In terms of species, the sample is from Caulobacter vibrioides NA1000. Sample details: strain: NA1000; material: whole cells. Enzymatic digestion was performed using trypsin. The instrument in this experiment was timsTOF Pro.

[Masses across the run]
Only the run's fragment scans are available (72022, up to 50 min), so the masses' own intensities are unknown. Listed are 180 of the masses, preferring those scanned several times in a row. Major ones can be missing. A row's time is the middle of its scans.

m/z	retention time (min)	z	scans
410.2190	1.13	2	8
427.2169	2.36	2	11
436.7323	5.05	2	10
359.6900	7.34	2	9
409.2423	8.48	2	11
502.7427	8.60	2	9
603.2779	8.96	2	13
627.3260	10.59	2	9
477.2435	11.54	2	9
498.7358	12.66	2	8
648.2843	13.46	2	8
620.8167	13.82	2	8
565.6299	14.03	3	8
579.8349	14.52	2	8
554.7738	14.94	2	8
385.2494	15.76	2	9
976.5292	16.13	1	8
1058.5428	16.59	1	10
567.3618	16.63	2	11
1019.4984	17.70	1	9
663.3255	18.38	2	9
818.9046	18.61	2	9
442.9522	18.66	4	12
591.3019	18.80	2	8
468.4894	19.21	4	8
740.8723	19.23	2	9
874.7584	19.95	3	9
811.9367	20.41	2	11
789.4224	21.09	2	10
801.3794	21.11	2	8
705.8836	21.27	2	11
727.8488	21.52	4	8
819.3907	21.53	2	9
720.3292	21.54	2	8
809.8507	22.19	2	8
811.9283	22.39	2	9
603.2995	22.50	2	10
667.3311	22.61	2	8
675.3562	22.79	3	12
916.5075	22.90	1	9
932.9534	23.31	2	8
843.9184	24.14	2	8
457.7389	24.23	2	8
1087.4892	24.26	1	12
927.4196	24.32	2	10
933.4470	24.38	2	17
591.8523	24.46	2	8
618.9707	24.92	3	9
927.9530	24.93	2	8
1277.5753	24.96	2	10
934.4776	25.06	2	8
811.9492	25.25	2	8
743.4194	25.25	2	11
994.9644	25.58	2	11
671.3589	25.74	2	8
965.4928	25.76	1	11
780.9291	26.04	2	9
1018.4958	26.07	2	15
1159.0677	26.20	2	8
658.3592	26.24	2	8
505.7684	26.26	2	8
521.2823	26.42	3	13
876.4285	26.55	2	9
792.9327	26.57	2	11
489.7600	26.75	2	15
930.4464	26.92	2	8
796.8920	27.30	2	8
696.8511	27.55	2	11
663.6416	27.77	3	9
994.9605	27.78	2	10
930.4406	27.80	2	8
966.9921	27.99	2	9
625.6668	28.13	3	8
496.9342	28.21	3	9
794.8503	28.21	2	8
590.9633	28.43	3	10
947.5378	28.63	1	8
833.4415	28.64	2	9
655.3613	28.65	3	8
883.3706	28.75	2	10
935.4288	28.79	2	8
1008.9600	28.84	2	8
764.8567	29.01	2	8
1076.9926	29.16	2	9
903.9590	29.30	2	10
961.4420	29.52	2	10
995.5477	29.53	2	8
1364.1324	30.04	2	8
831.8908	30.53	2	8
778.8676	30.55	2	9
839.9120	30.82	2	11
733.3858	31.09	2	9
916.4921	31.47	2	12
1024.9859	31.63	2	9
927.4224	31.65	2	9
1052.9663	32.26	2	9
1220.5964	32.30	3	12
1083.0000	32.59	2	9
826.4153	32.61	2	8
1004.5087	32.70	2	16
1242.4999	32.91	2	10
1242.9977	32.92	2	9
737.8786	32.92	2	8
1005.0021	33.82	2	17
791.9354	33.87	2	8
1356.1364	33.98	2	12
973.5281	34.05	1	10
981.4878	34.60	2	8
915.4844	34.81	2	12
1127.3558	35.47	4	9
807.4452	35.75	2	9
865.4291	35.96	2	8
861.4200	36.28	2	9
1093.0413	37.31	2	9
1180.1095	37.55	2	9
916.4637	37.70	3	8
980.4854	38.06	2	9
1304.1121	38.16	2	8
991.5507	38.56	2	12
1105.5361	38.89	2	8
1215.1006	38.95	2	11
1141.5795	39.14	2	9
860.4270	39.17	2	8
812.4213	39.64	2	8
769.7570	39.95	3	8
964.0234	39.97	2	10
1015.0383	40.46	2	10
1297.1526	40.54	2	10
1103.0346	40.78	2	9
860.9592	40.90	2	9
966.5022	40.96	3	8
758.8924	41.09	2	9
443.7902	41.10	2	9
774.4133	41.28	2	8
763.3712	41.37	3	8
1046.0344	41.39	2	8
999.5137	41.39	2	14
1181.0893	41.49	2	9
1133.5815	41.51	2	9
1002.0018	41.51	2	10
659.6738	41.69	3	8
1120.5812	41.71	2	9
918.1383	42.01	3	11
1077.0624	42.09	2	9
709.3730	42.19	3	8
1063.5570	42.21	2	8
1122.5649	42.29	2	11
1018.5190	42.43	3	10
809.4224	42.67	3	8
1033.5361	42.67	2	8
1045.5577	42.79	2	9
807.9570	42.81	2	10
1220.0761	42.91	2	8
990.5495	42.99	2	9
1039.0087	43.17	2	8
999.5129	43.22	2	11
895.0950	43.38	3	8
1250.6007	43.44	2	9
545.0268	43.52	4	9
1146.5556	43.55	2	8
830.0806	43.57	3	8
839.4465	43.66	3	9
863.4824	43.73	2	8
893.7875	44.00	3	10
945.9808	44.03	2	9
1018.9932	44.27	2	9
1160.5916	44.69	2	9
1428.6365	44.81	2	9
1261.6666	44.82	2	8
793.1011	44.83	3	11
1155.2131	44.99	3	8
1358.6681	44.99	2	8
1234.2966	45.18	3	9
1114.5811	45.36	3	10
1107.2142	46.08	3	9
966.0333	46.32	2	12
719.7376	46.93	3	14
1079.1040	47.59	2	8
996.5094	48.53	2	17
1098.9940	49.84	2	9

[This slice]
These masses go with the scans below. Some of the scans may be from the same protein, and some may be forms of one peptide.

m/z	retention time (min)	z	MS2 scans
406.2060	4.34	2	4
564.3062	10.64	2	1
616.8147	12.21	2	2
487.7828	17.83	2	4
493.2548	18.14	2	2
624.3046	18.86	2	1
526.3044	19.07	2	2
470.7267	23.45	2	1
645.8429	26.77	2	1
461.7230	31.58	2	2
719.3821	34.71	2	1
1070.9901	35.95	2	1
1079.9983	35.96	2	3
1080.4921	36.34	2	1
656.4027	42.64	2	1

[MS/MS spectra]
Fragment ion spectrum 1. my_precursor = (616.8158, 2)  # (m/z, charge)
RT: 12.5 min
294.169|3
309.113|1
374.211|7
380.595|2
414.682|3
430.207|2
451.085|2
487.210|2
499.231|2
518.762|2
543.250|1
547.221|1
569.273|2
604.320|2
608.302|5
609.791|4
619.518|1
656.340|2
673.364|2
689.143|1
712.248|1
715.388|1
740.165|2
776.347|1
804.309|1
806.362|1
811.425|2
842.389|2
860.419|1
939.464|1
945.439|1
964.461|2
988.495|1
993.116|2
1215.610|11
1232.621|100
Hits: {"HREHALDQAR": "90%"}
Interpreted peaks: precursor (1232.62) | y3 (374.21) | precursor-17^2+ (608.30) | b2 (294.17) | b7^2+ (430.21) | y6 (673.36) | y6-17 (656.34) | b7-17 (842.39) | b4-17 (543.25) | y8 (939.46)

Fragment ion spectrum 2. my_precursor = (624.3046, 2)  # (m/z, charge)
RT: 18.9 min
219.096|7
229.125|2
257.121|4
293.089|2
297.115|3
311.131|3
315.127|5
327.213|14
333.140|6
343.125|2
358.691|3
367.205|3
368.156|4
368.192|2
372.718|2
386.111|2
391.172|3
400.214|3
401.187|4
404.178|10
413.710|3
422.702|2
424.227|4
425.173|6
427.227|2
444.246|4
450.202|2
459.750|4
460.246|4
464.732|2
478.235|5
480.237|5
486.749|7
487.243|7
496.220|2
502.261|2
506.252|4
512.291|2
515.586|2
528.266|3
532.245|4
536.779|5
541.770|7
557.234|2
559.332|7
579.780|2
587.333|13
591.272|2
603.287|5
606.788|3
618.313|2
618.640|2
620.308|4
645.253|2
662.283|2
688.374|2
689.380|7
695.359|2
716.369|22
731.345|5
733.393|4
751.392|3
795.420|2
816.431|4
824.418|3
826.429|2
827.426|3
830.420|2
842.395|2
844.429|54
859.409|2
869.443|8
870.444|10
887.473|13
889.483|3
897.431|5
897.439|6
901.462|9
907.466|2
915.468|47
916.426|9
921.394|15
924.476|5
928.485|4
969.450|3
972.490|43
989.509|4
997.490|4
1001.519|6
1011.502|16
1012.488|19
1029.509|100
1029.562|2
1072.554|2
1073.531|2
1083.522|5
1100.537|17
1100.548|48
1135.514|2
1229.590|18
Hits: {"LGRPYEQAGGAE": "99%"}
Interpreted peaks: b10 (1029.51) | b7 (844.43) | b11 (1100.55) | b8 (915.47) | b9 (972.49) | b6 (716.37) | b10-17 (1012.49) | b10-18 (1011.50) | y9 (921.39) | b3 (327.21) | b5 (587.33) | a8 (887.47) | y5 (404.18) | b9^2+ (486.75) | y2 (219.10) | b11-18^2+ (541.77) | a5 (559.33) | a10 (1001.52) | y4 (333.14) | b11-17 (1083.52) | y4-18 (315.13) | b9-17^2+ (478.24) | b10-18^2+ (506.25) | a7 (816.43) | b6^2+ (358.69) | b7-18^2+ (413.71) | a11 (1072.55) | a6 (688.37)

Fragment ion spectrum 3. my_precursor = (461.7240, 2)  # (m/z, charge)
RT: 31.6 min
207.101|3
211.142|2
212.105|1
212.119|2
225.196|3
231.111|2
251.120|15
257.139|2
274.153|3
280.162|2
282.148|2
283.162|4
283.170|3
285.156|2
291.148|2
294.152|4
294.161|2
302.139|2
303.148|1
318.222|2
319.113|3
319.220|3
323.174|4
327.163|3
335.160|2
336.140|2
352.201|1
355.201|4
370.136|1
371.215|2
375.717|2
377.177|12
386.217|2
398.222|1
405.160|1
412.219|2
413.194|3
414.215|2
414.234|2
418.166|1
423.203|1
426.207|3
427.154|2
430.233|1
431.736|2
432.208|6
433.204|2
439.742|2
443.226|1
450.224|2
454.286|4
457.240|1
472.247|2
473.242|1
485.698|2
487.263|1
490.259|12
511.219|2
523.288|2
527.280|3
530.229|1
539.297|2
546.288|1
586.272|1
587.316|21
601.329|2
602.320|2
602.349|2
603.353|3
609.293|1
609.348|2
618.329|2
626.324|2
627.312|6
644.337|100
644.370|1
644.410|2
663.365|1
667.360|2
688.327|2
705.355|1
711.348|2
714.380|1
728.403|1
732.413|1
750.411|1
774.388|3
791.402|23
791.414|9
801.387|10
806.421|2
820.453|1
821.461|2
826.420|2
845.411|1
Hits: {"MFGPLSDR": "99%"}
Interpreted peaks: y6 (644.34) | y7 (791.40) | y5 (587.32) | a2 (251.12) | y3 (377.18) | y4 (490.26) | y6-17 (627.31) | y7-17 (774.39) | int PL (211.14) | y5^2+ (294.16) | y4-18 (472.25) | y5-18^2+ (285.16) | y6-18 (626.32) | b3 (336.14)

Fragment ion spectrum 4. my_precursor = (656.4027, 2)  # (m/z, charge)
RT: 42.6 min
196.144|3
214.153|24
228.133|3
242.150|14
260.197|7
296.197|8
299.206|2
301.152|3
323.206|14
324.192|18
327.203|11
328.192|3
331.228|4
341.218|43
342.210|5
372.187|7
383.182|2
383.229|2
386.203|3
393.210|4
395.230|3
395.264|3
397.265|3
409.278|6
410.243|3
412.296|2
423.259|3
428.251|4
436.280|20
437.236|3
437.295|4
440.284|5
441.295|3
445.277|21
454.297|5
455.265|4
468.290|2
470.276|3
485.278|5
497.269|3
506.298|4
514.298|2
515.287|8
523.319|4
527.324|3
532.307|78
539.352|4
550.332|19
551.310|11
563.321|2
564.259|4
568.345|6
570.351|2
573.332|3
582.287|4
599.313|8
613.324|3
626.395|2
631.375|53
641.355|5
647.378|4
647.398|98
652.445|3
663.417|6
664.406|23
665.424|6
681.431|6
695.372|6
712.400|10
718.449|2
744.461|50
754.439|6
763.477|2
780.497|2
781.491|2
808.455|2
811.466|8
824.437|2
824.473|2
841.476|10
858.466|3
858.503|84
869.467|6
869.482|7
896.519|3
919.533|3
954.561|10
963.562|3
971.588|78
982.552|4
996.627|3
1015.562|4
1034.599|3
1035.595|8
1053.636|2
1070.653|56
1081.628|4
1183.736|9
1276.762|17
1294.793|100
Hits: {"QIVLNLVSNALK": "99%"}
Interpreted peaks: precursor-18^2+ (647.40) | y8 (858.50) | y5 (532.31) | y9 (971.59) | y10 (1070.65) | y6 (631.38) | y7 (744.46) | b3 (341.22) | a2 (214.15) | b6-17 (664.41) | y4 (445.28) | b5-18 (550.33) | b3-17 (324.19) | b3-18 (323.21) | b2 (242.15) | int VLN (327.20) | y8-17 (841.48) | y9-17 (954.56) | y11 (1183.74) | y5-17 (515.29) | y2 (260.20) | int VSNA (372.19) | b6-18 (663.42) | b5 (568.35) | b6 (681.43) | int IVLN (440.28) | b4 (454.30) | y4-17 (428.25) | b10-18 (1034.60) | int VSN (301.15) | b9-18 (963.56) | int SNAL (386.20) | int LN (228.13) | y5-18 (514.30) | b7 (780.50) | y10-17 (1053.64) | b7-17 (763.48)

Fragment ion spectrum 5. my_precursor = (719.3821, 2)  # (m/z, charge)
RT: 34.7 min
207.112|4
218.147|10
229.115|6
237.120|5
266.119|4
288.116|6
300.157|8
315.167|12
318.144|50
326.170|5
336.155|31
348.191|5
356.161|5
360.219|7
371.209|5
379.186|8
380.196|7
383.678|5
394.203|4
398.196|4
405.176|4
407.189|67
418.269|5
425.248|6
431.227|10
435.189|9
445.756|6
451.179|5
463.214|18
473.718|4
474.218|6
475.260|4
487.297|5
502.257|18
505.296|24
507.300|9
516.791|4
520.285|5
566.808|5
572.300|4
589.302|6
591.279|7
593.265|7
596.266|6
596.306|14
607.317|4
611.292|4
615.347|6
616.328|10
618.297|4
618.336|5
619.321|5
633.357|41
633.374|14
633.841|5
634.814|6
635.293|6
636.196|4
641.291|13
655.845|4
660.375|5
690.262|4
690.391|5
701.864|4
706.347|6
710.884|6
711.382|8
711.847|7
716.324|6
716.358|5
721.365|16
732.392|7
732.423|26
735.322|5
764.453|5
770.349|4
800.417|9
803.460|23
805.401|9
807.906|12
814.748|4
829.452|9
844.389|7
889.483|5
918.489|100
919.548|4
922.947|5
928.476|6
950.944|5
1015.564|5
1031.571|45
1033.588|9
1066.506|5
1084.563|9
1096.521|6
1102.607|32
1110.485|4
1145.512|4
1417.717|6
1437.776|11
Hits: no peptide assigned

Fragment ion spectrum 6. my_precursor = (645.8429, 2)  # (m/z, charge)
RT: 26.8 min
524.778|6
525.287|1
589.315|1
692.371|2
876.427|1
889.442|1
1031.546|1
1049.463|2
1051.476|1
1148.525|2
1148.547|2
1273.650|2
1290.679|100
Hits: {"IEAERFELQR": "60%"}
Interpreted peaks: precursor (1290.68) | y8^2+ (524.78) | y5 (692.37) | y8-17 (1031.55)

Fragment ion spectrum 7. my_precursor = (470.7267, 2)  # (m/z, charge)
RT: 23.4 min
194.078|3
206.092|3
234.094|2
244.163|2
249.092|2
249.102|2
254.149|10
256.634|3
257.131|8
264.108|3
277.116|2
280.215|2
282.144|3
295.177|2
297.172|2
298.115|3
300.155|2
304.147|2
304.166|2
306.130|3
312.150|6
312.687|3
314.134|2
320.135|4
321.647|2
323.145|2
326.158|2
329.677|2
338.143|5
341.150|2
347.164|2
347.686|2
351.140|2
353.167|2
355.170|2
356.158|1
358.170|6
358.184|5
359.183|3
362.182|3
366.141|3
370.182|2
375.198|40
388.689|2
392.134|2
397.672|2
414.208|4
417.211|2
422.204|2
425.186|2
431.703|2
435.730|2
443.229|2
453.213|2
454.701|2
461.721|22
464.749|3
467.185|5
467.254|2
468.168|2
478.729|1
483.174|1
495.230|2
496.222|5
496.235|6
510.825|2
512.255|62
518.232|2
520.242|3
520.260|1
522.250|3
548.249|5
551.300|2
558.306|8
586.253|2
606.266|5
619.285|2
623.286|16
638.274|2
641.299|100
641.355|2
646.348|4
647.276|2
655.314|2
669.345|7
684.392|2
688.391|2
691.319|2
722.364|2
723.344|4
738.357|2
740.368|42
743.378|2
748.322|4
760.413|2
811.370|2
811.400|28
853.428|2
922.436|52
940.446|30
Hits: {"EAVEHAER": "99%"}
Interpreted peaks: y5 (641.30) | y4 (512.26) | y6 (740.37) | y3 (375.20) | precursor (940.45) | y7 (811.40) | precursor-18^2+ (461.72) | y5-18 (623.29) | y5-18^2+ (312.15) | y3-17 (358.17) | int EHA (338.14) | int EHAE (467.19) | b5-18 (548.25) | y6-17 (723.34) | b7-18 (748.32) | int EHA-18 (320.14) | b3-18 (282.14) | y4^2+ (256.63) | b6-18 (619.29) | y6-18 (722.36) | y2 (304.17) | b3 (300.16) | y4-17 (495.23)

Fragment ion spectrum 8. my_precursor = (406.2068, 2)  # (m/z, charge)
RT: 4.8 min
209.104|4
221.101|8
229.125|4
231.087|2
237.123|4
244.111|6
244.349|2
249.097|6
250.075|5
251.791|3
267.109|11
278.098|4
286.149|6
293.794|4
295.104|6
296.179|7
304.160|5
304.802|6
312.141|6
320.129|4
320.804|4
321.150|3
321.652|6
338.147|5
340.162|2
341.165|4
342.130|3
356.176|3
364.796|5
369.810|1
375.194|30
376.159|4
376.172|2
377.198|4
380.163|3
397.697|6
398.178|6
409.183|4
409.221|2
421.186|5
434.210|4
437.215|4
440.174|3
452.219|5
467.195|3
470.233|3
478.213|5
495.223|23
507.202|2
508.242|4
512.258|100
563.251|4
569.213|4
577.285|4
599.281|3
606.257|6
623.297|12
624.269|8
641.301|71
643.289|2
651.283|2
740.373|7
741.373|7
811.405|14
Against scan 7, the neutral mass is about 129.04 Da lighter. Shared peaks include that scan's y2, y3, y4, y5 and y6.
Hits: {"AVEHAER": "98%"}
Interpreted peaks: y4 (512.26) | y5 (641.30) | y3 (375.19) | y4-17 (495.22) | precursor (811.41) | y5-18 (623.30) | int EH (267.11) | y5-17 (624.27) | y6 (740.37) | precursor-17^2+ (397.70) | y2-18 (286.15) | int EH-18 (249.10) | int EHA (338.15) | y2 (304.16) | b5 (508.24) | b4 (437.22) | int HA (209.10) | y5^2+ (321.15) | a4 (409.22)

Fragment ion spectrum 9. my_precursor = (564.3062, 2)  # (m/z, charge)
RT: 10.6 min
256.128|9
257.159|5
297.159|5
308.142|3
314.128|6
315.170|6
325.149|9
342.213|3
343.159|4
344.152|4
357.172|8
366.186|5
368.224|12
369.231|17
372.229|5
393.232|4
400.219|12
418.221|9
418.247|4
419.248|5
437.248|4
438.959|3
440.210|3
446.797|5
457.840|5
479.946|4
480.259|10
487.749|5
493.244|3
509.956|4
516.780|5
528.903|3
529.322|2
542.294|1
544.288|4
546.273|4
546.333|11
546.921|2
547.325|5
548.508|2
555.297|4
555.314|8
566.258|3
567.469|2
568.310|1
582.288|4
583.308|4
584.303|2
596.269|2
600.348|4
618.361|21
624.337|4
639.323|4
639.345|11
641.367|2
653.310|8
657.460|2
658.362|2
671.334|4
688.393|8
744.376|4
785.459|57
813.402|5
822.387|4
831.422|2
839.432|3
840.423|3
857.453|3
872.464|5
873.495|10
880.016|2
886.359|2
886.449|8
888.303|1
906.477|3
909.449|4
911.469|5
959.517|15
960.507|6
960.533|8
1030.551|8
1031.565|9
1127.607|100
Hits: {"PASSPAAKEAAK": "99%"}
Interpreted peaks: precursor (1127.61) | y8 (785.46) | y10 (959.52) | y4-18 (400.22) | y5 (546.33) | y10^2+ (480.26) | b4-18 (325.15) | b3 (256.13) | y4 (418.22) | y7 (688.39) | y11 (1030.55) | b7 (582.29) | precursor-18^2+ (555.30) | y8^2+ (393.23) | b9-17 (822.39) | b4 (343.16) | b9 (839.43) | b6-18 (493.24) | b5 (440.21) | int PAAKEA (568.31)

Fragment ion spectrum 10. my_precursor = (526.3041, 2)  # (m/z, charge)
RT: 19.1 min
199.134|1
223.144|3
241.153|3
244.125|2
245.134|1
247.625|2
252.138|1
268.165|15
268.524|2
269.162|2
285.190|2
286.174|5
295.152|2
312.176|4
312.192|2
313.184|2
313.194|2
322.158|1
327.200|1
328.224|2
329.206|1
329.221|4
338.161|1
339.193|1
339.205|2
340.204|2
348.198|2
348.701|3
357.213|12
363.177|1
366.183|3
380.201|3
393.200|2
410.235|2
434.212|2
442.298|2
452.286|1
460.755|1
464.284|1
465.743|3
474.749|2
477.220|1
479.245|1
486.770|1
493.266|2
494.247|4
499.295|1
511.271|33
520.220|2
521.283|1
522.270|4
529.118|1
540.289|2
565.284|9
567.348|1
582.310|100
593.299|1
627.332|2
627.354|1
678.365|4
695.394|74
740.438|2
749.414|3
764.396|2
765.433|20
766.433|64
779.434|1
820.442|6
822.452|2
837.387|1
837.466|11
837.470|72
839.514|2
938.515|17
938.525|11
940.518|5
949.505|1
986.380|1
Hits: {"LTAAIAQAHR": "99%"}
Interpreted peaks: y5 (582.31) | y6 (695.39) | y8 (837.47) | y7 (766.43) | y4 (511.27) | y9 (938.52) | b3-18 (268.17) | b4 (357.21) | y5-17 (565.28) | y8-17 (820.44) | b3 (286.17) | y2 (312.18) | y4-17 (494.25) | y6-17 (678.37) | y7-17 (749.41) | y3-17 (366.18) | y6^2+ (348.20) | y2-17 (295.15) | b8 (740.44) | y4-18 (493.27) | b4-18 (339.21) | int IAQ (313.18) | int AAIA (327.20) | b5-18 (452.29) | y9-18^2+ (460.76)

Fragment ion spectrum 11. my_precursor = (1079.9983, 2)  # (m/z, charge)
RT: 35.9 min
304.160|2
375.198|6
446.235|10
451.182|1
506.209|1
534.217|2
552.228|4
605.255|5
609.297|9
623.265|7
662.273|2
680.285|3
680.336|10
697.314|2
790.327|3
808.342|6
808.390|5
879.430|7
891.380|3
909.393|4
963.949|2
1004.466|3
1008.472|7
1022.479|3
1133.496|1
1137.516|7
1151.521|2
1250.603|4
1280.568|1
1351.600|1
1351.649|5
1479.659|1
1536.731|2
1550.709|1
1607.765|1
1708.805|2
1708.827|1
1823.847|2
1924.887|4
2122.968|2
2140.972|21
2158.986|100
Hits: {"AYTDTAGQTLEEAQAYAAER": "99%"}
Interpreted peaks: precursor (2158.99) | y6 (680.34) | y4 (446.24) | y5 (609.30) | b6 (623.27) | y10 (1137.52) | y9 (1008.47) | y8 (879.43) | b8 (808.34) | y3 (375.20) | b6-18 (605.26) | y12 (1351.65) | y7 (808.39) | y18 (1924.89) | b5 (552.23) | b9 (909.39) | y11 (1250.60) | b10-18 (1004.47) | b10 (1022.48) | b7 (680.29) | b9-18 (891.38) | y16 (1708.81) | y14 (1536.73) | b11 (1151.52) | y2 (304.16) | b5-18 (534.22) | y17 (1823.85) | b7-18 (662.27) | b12 (1280.57) | y15 (1607.77) | b4 (451.18) | b13 (1351.60) | b14 (1479.66) | b15 (1550.71)

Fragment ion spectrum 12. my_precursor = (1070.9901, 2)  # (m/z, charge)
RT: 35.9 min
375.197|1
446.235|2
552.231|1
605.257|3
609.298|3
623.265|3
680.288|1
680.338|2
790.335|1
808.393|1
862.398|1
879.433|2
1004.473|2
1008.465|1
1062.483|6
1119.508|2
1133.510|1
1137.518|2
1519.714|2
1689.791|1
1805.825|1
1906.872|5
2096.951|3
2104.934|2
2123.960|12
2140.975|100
Relative to scan 11, the neutral mass is about 18.02 Da lighter. Shared peaks include scan 11's y3, y4, y5, y6, y7, y8, y9 and y10. Shifted by that mass: that scan's b10 to 1004.47, b11 to 1133.51, y17 to 1805.83, y18 to 1906.87.
Hits: {"AYTDTAGQT(-18.01)LEEAQAYAAER": "80%"}
Interpreted peaks: precursor (2140.98) | precursor-17^2+ (1062.48) | y18 (1906.87) | b6-18 (605.26) | b6 (623.27) | y5 (609.30) | b10 (1004.47) | y6 (680.34) | y4 (446.24) | y10 (1137.52) | y8 (879.43) | y10-18 (1119.51) | b8-18 (790.34) | b5 (552.23) | b11 (1133.51) | b7 (680.29) | y3 (375.20) | y17 (1805.83) | y7 (808.39) | y9 (1008.47) | y8-17 (862.40)

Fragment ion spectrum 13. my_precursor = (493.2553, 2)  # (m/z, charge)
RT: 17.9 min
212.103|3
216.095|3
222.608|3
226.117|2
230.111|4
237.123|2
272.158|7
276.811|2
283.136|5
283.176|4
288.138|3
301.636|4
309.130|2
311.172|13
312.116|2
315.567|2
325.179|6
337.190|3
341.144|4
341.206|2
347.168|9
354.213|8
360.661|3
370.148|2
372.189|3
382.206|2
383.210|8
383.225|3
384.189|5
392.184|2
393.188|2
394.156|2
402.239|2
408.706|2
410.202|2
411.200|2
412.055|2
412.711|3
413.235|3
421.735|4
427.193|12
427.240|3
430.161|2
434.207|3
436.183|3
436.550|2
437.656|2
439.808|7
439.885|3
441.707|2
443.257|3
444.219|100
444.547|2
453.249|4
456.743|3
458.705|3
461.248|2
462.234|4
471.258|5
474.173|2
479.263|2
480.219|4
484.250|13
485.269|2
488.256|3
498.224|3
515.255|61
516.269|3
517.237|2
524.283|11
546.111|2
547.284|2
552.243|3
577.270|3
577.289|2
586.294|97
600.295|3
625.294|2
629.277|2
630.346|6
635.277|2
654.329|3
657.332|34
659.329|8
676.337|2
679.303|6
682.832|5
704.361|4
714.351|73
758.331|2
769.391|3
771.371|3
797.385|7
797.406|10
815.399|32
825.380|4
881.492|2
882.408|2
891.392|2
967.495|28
Hits: {"GLTGAAAPGDR": "99%"}
Interpreted peaks: y4 (444.22) | y6 (586.29) | y8 (714.35) | y5 (515.26) | y7 (657.33) | y9 (815.40) | precursor-18^2+ (484.25) | b4-18 (311.17) | y4-17 (427.19) | b7-18 (524.28) | y3 (347.17) | b3 (272.16) | y9-18 (797.39) | b6 (471.26) | int APGD (341.14) | b6-18 (453.25) | y5-17 (498.22) | int APG (226.12) | b5-18 (382.21)

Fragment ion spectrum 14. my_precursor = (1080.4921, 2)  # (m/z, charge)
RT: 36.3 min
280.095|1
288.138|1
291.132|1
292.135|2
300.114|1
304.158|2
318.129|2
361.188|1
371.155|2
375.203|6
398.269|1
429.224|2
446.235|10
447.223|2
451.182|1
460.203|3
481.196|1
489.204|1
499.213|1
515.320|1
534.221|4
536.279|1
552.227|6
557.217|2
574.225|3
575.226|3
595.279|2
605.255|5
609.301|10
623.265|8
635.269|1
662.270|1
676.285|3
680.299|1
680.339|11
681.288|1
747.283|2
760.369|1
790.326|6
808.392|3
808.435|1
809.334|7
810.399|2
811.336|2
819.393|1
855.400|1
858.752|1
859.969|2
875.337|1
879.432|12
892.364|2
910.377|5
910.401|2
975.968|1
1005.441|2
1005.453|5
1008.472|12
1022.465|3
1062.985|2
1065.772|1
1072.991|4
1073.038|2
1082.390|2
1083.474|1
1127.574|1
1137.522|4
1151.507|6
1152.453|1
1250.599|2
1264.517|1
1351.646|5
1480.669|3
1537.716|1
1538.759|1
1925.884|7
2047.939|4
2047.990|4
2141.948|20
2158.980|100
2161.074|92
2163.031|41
Compared with scan 11, this peptide measures about 0.99 Da heavier. The peaks in common include that scan's y5, y6, y7, y8, y9, y10, y11 and y12. Shifted by that mass: scan 11's b8 to 809.33, b9 to 910.38, b14 to 1480.67, y14 to 1537.72, y18 to 1925.88.
Hits: {"AYTDTAGQ(+0.98)TLEEAQAYAAER": "99%"}
Interpreted peaks: y8 (879.43) | y9 (1008.47) | y6 (680.34) | y5 (609.30) | y4 (446.24) | b6 (623.27) | b8 (809.33) | y18 (1925.88) | b5 (552.23) | y3 (375.20) | b10-18 (1005.45) | b6-18 (605.26) | b9 (910.38) | y12 (1351.65) | y10 (1137.52) | b5-18 (534.22) | y7 (808.39) | b14 (1480.67) | y11 (1250.60) | y2 (304.16) | b9-18 (892.36) | int TDT (318.13) | y16^2+ (855.40) | b7-18 (662.27) | y14-18^2+ (760.37) | b7 (680.30) | int YTDT (481.20) | b4 (451.18) | y14 (1537.72) | b12-17 (1264.52)

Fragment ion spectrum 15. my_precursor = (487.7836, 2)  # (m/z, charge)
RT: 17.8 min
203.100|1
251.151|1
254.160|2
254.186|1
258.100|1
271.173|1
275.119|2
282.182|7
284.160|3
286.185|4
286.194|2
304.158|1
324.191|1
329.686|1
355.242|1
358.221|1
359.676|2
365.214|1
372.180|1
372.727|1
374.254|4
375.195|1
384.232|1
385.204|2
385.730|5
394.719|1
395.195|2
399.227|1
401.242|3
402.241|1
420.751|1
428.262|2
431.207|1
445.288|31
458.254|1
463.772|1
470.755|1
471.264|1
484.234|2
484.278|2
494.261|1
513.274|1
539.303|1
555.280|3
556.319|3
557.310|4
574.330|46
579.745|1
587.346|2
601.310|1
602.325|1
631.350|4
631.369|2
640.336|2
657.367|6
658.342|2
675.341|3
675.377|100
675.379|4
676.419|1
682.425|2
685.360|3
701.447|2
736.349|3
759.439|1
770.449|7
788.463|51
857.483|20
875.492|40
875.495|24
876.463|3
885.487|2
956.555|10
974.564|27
Hits: {"VSLTEAAKR": "99%"}
Interpreted peaks: y7 (788.46) | y5 (574.33) | y4 (445.29) | precursor (974.56) | y8 (875.50) | y8-18 (857.48) | b3-18 (282.18) | y7-18 (770.45) | y6-18 (657.37) | y7-18^2+ (385.73) | y6 (675.38) | y5-17 (557.31) | y2-17 (286.19) | y3 (374.25) | y5-18 (556.32) | b4 (401.24) | y4-17 (428.26)

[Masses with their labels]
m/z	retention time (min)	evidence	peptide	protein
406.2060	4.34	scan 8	AVEHAER	DUF883 domain-containing protein (A0A0H3CC69)
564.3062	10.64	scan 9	PASSPAAKEAAK	DUF883 domain-containing protein (A0A0H3CC69)
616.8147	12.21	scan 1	HREHALDQAR	divJ
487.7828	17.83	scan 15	VSLTEAAKR	DUF883 domain-containing protein (A0A0H3CC69)
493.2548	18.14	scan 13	GLTGAAAPGDR	divJ
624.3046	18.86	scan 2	LGRPYEQAGGAE	divJ
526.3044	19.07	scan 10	LTAAIAQAHR	divJ
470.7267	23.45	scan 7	EAVEHAER	DUF883 domain-containing protein (A0A0H3CC69)
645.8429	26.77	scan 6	IEAERFELQR (uncertain)	divJ, if the peptide is right
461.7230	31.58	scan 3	MFGPLSDR	divJ
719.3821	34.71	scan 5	not assigned	-
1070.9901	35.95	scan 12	AYTDTAGQT(-18.01)LEEAQAYAAER (uncertain)	DUF883 domain-containing protein (A0A0H3CC69), if the peptide is right
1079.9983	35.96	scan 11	AYTDTAGQTLEEAQAYAAER	DUF883 domain-containing protein (A0A0H3CC69)
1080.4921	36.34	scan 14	AYTDTAGQ(+0.98)TLEEAQAYAAER	DUF883 domain-containing protein (A0A0H3CC69)
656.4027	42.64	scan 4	QIVLNLVSNALK	divJ

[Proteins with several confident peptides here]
- Scans 1, 2, 3, 4, 10 and 13: 6 peptides of Histidine protein kinase DivJ (divJ, Q03228). These scans cover residues 246-256, 259-268, 310-319, 358-365, 449-460 and 498-509 of its 597 residues. Scan 6 may belong here too.
- Scans 7, 8, 9, 11, 14 and 15: 5 peptides of DUF883 domain-containing protein (CCNA_03674, A0A0H3CC69). These scans cover residues 2-13, 20-27, 38-46 and 64-83 of its 114 residues. Scan 12 may belong here too.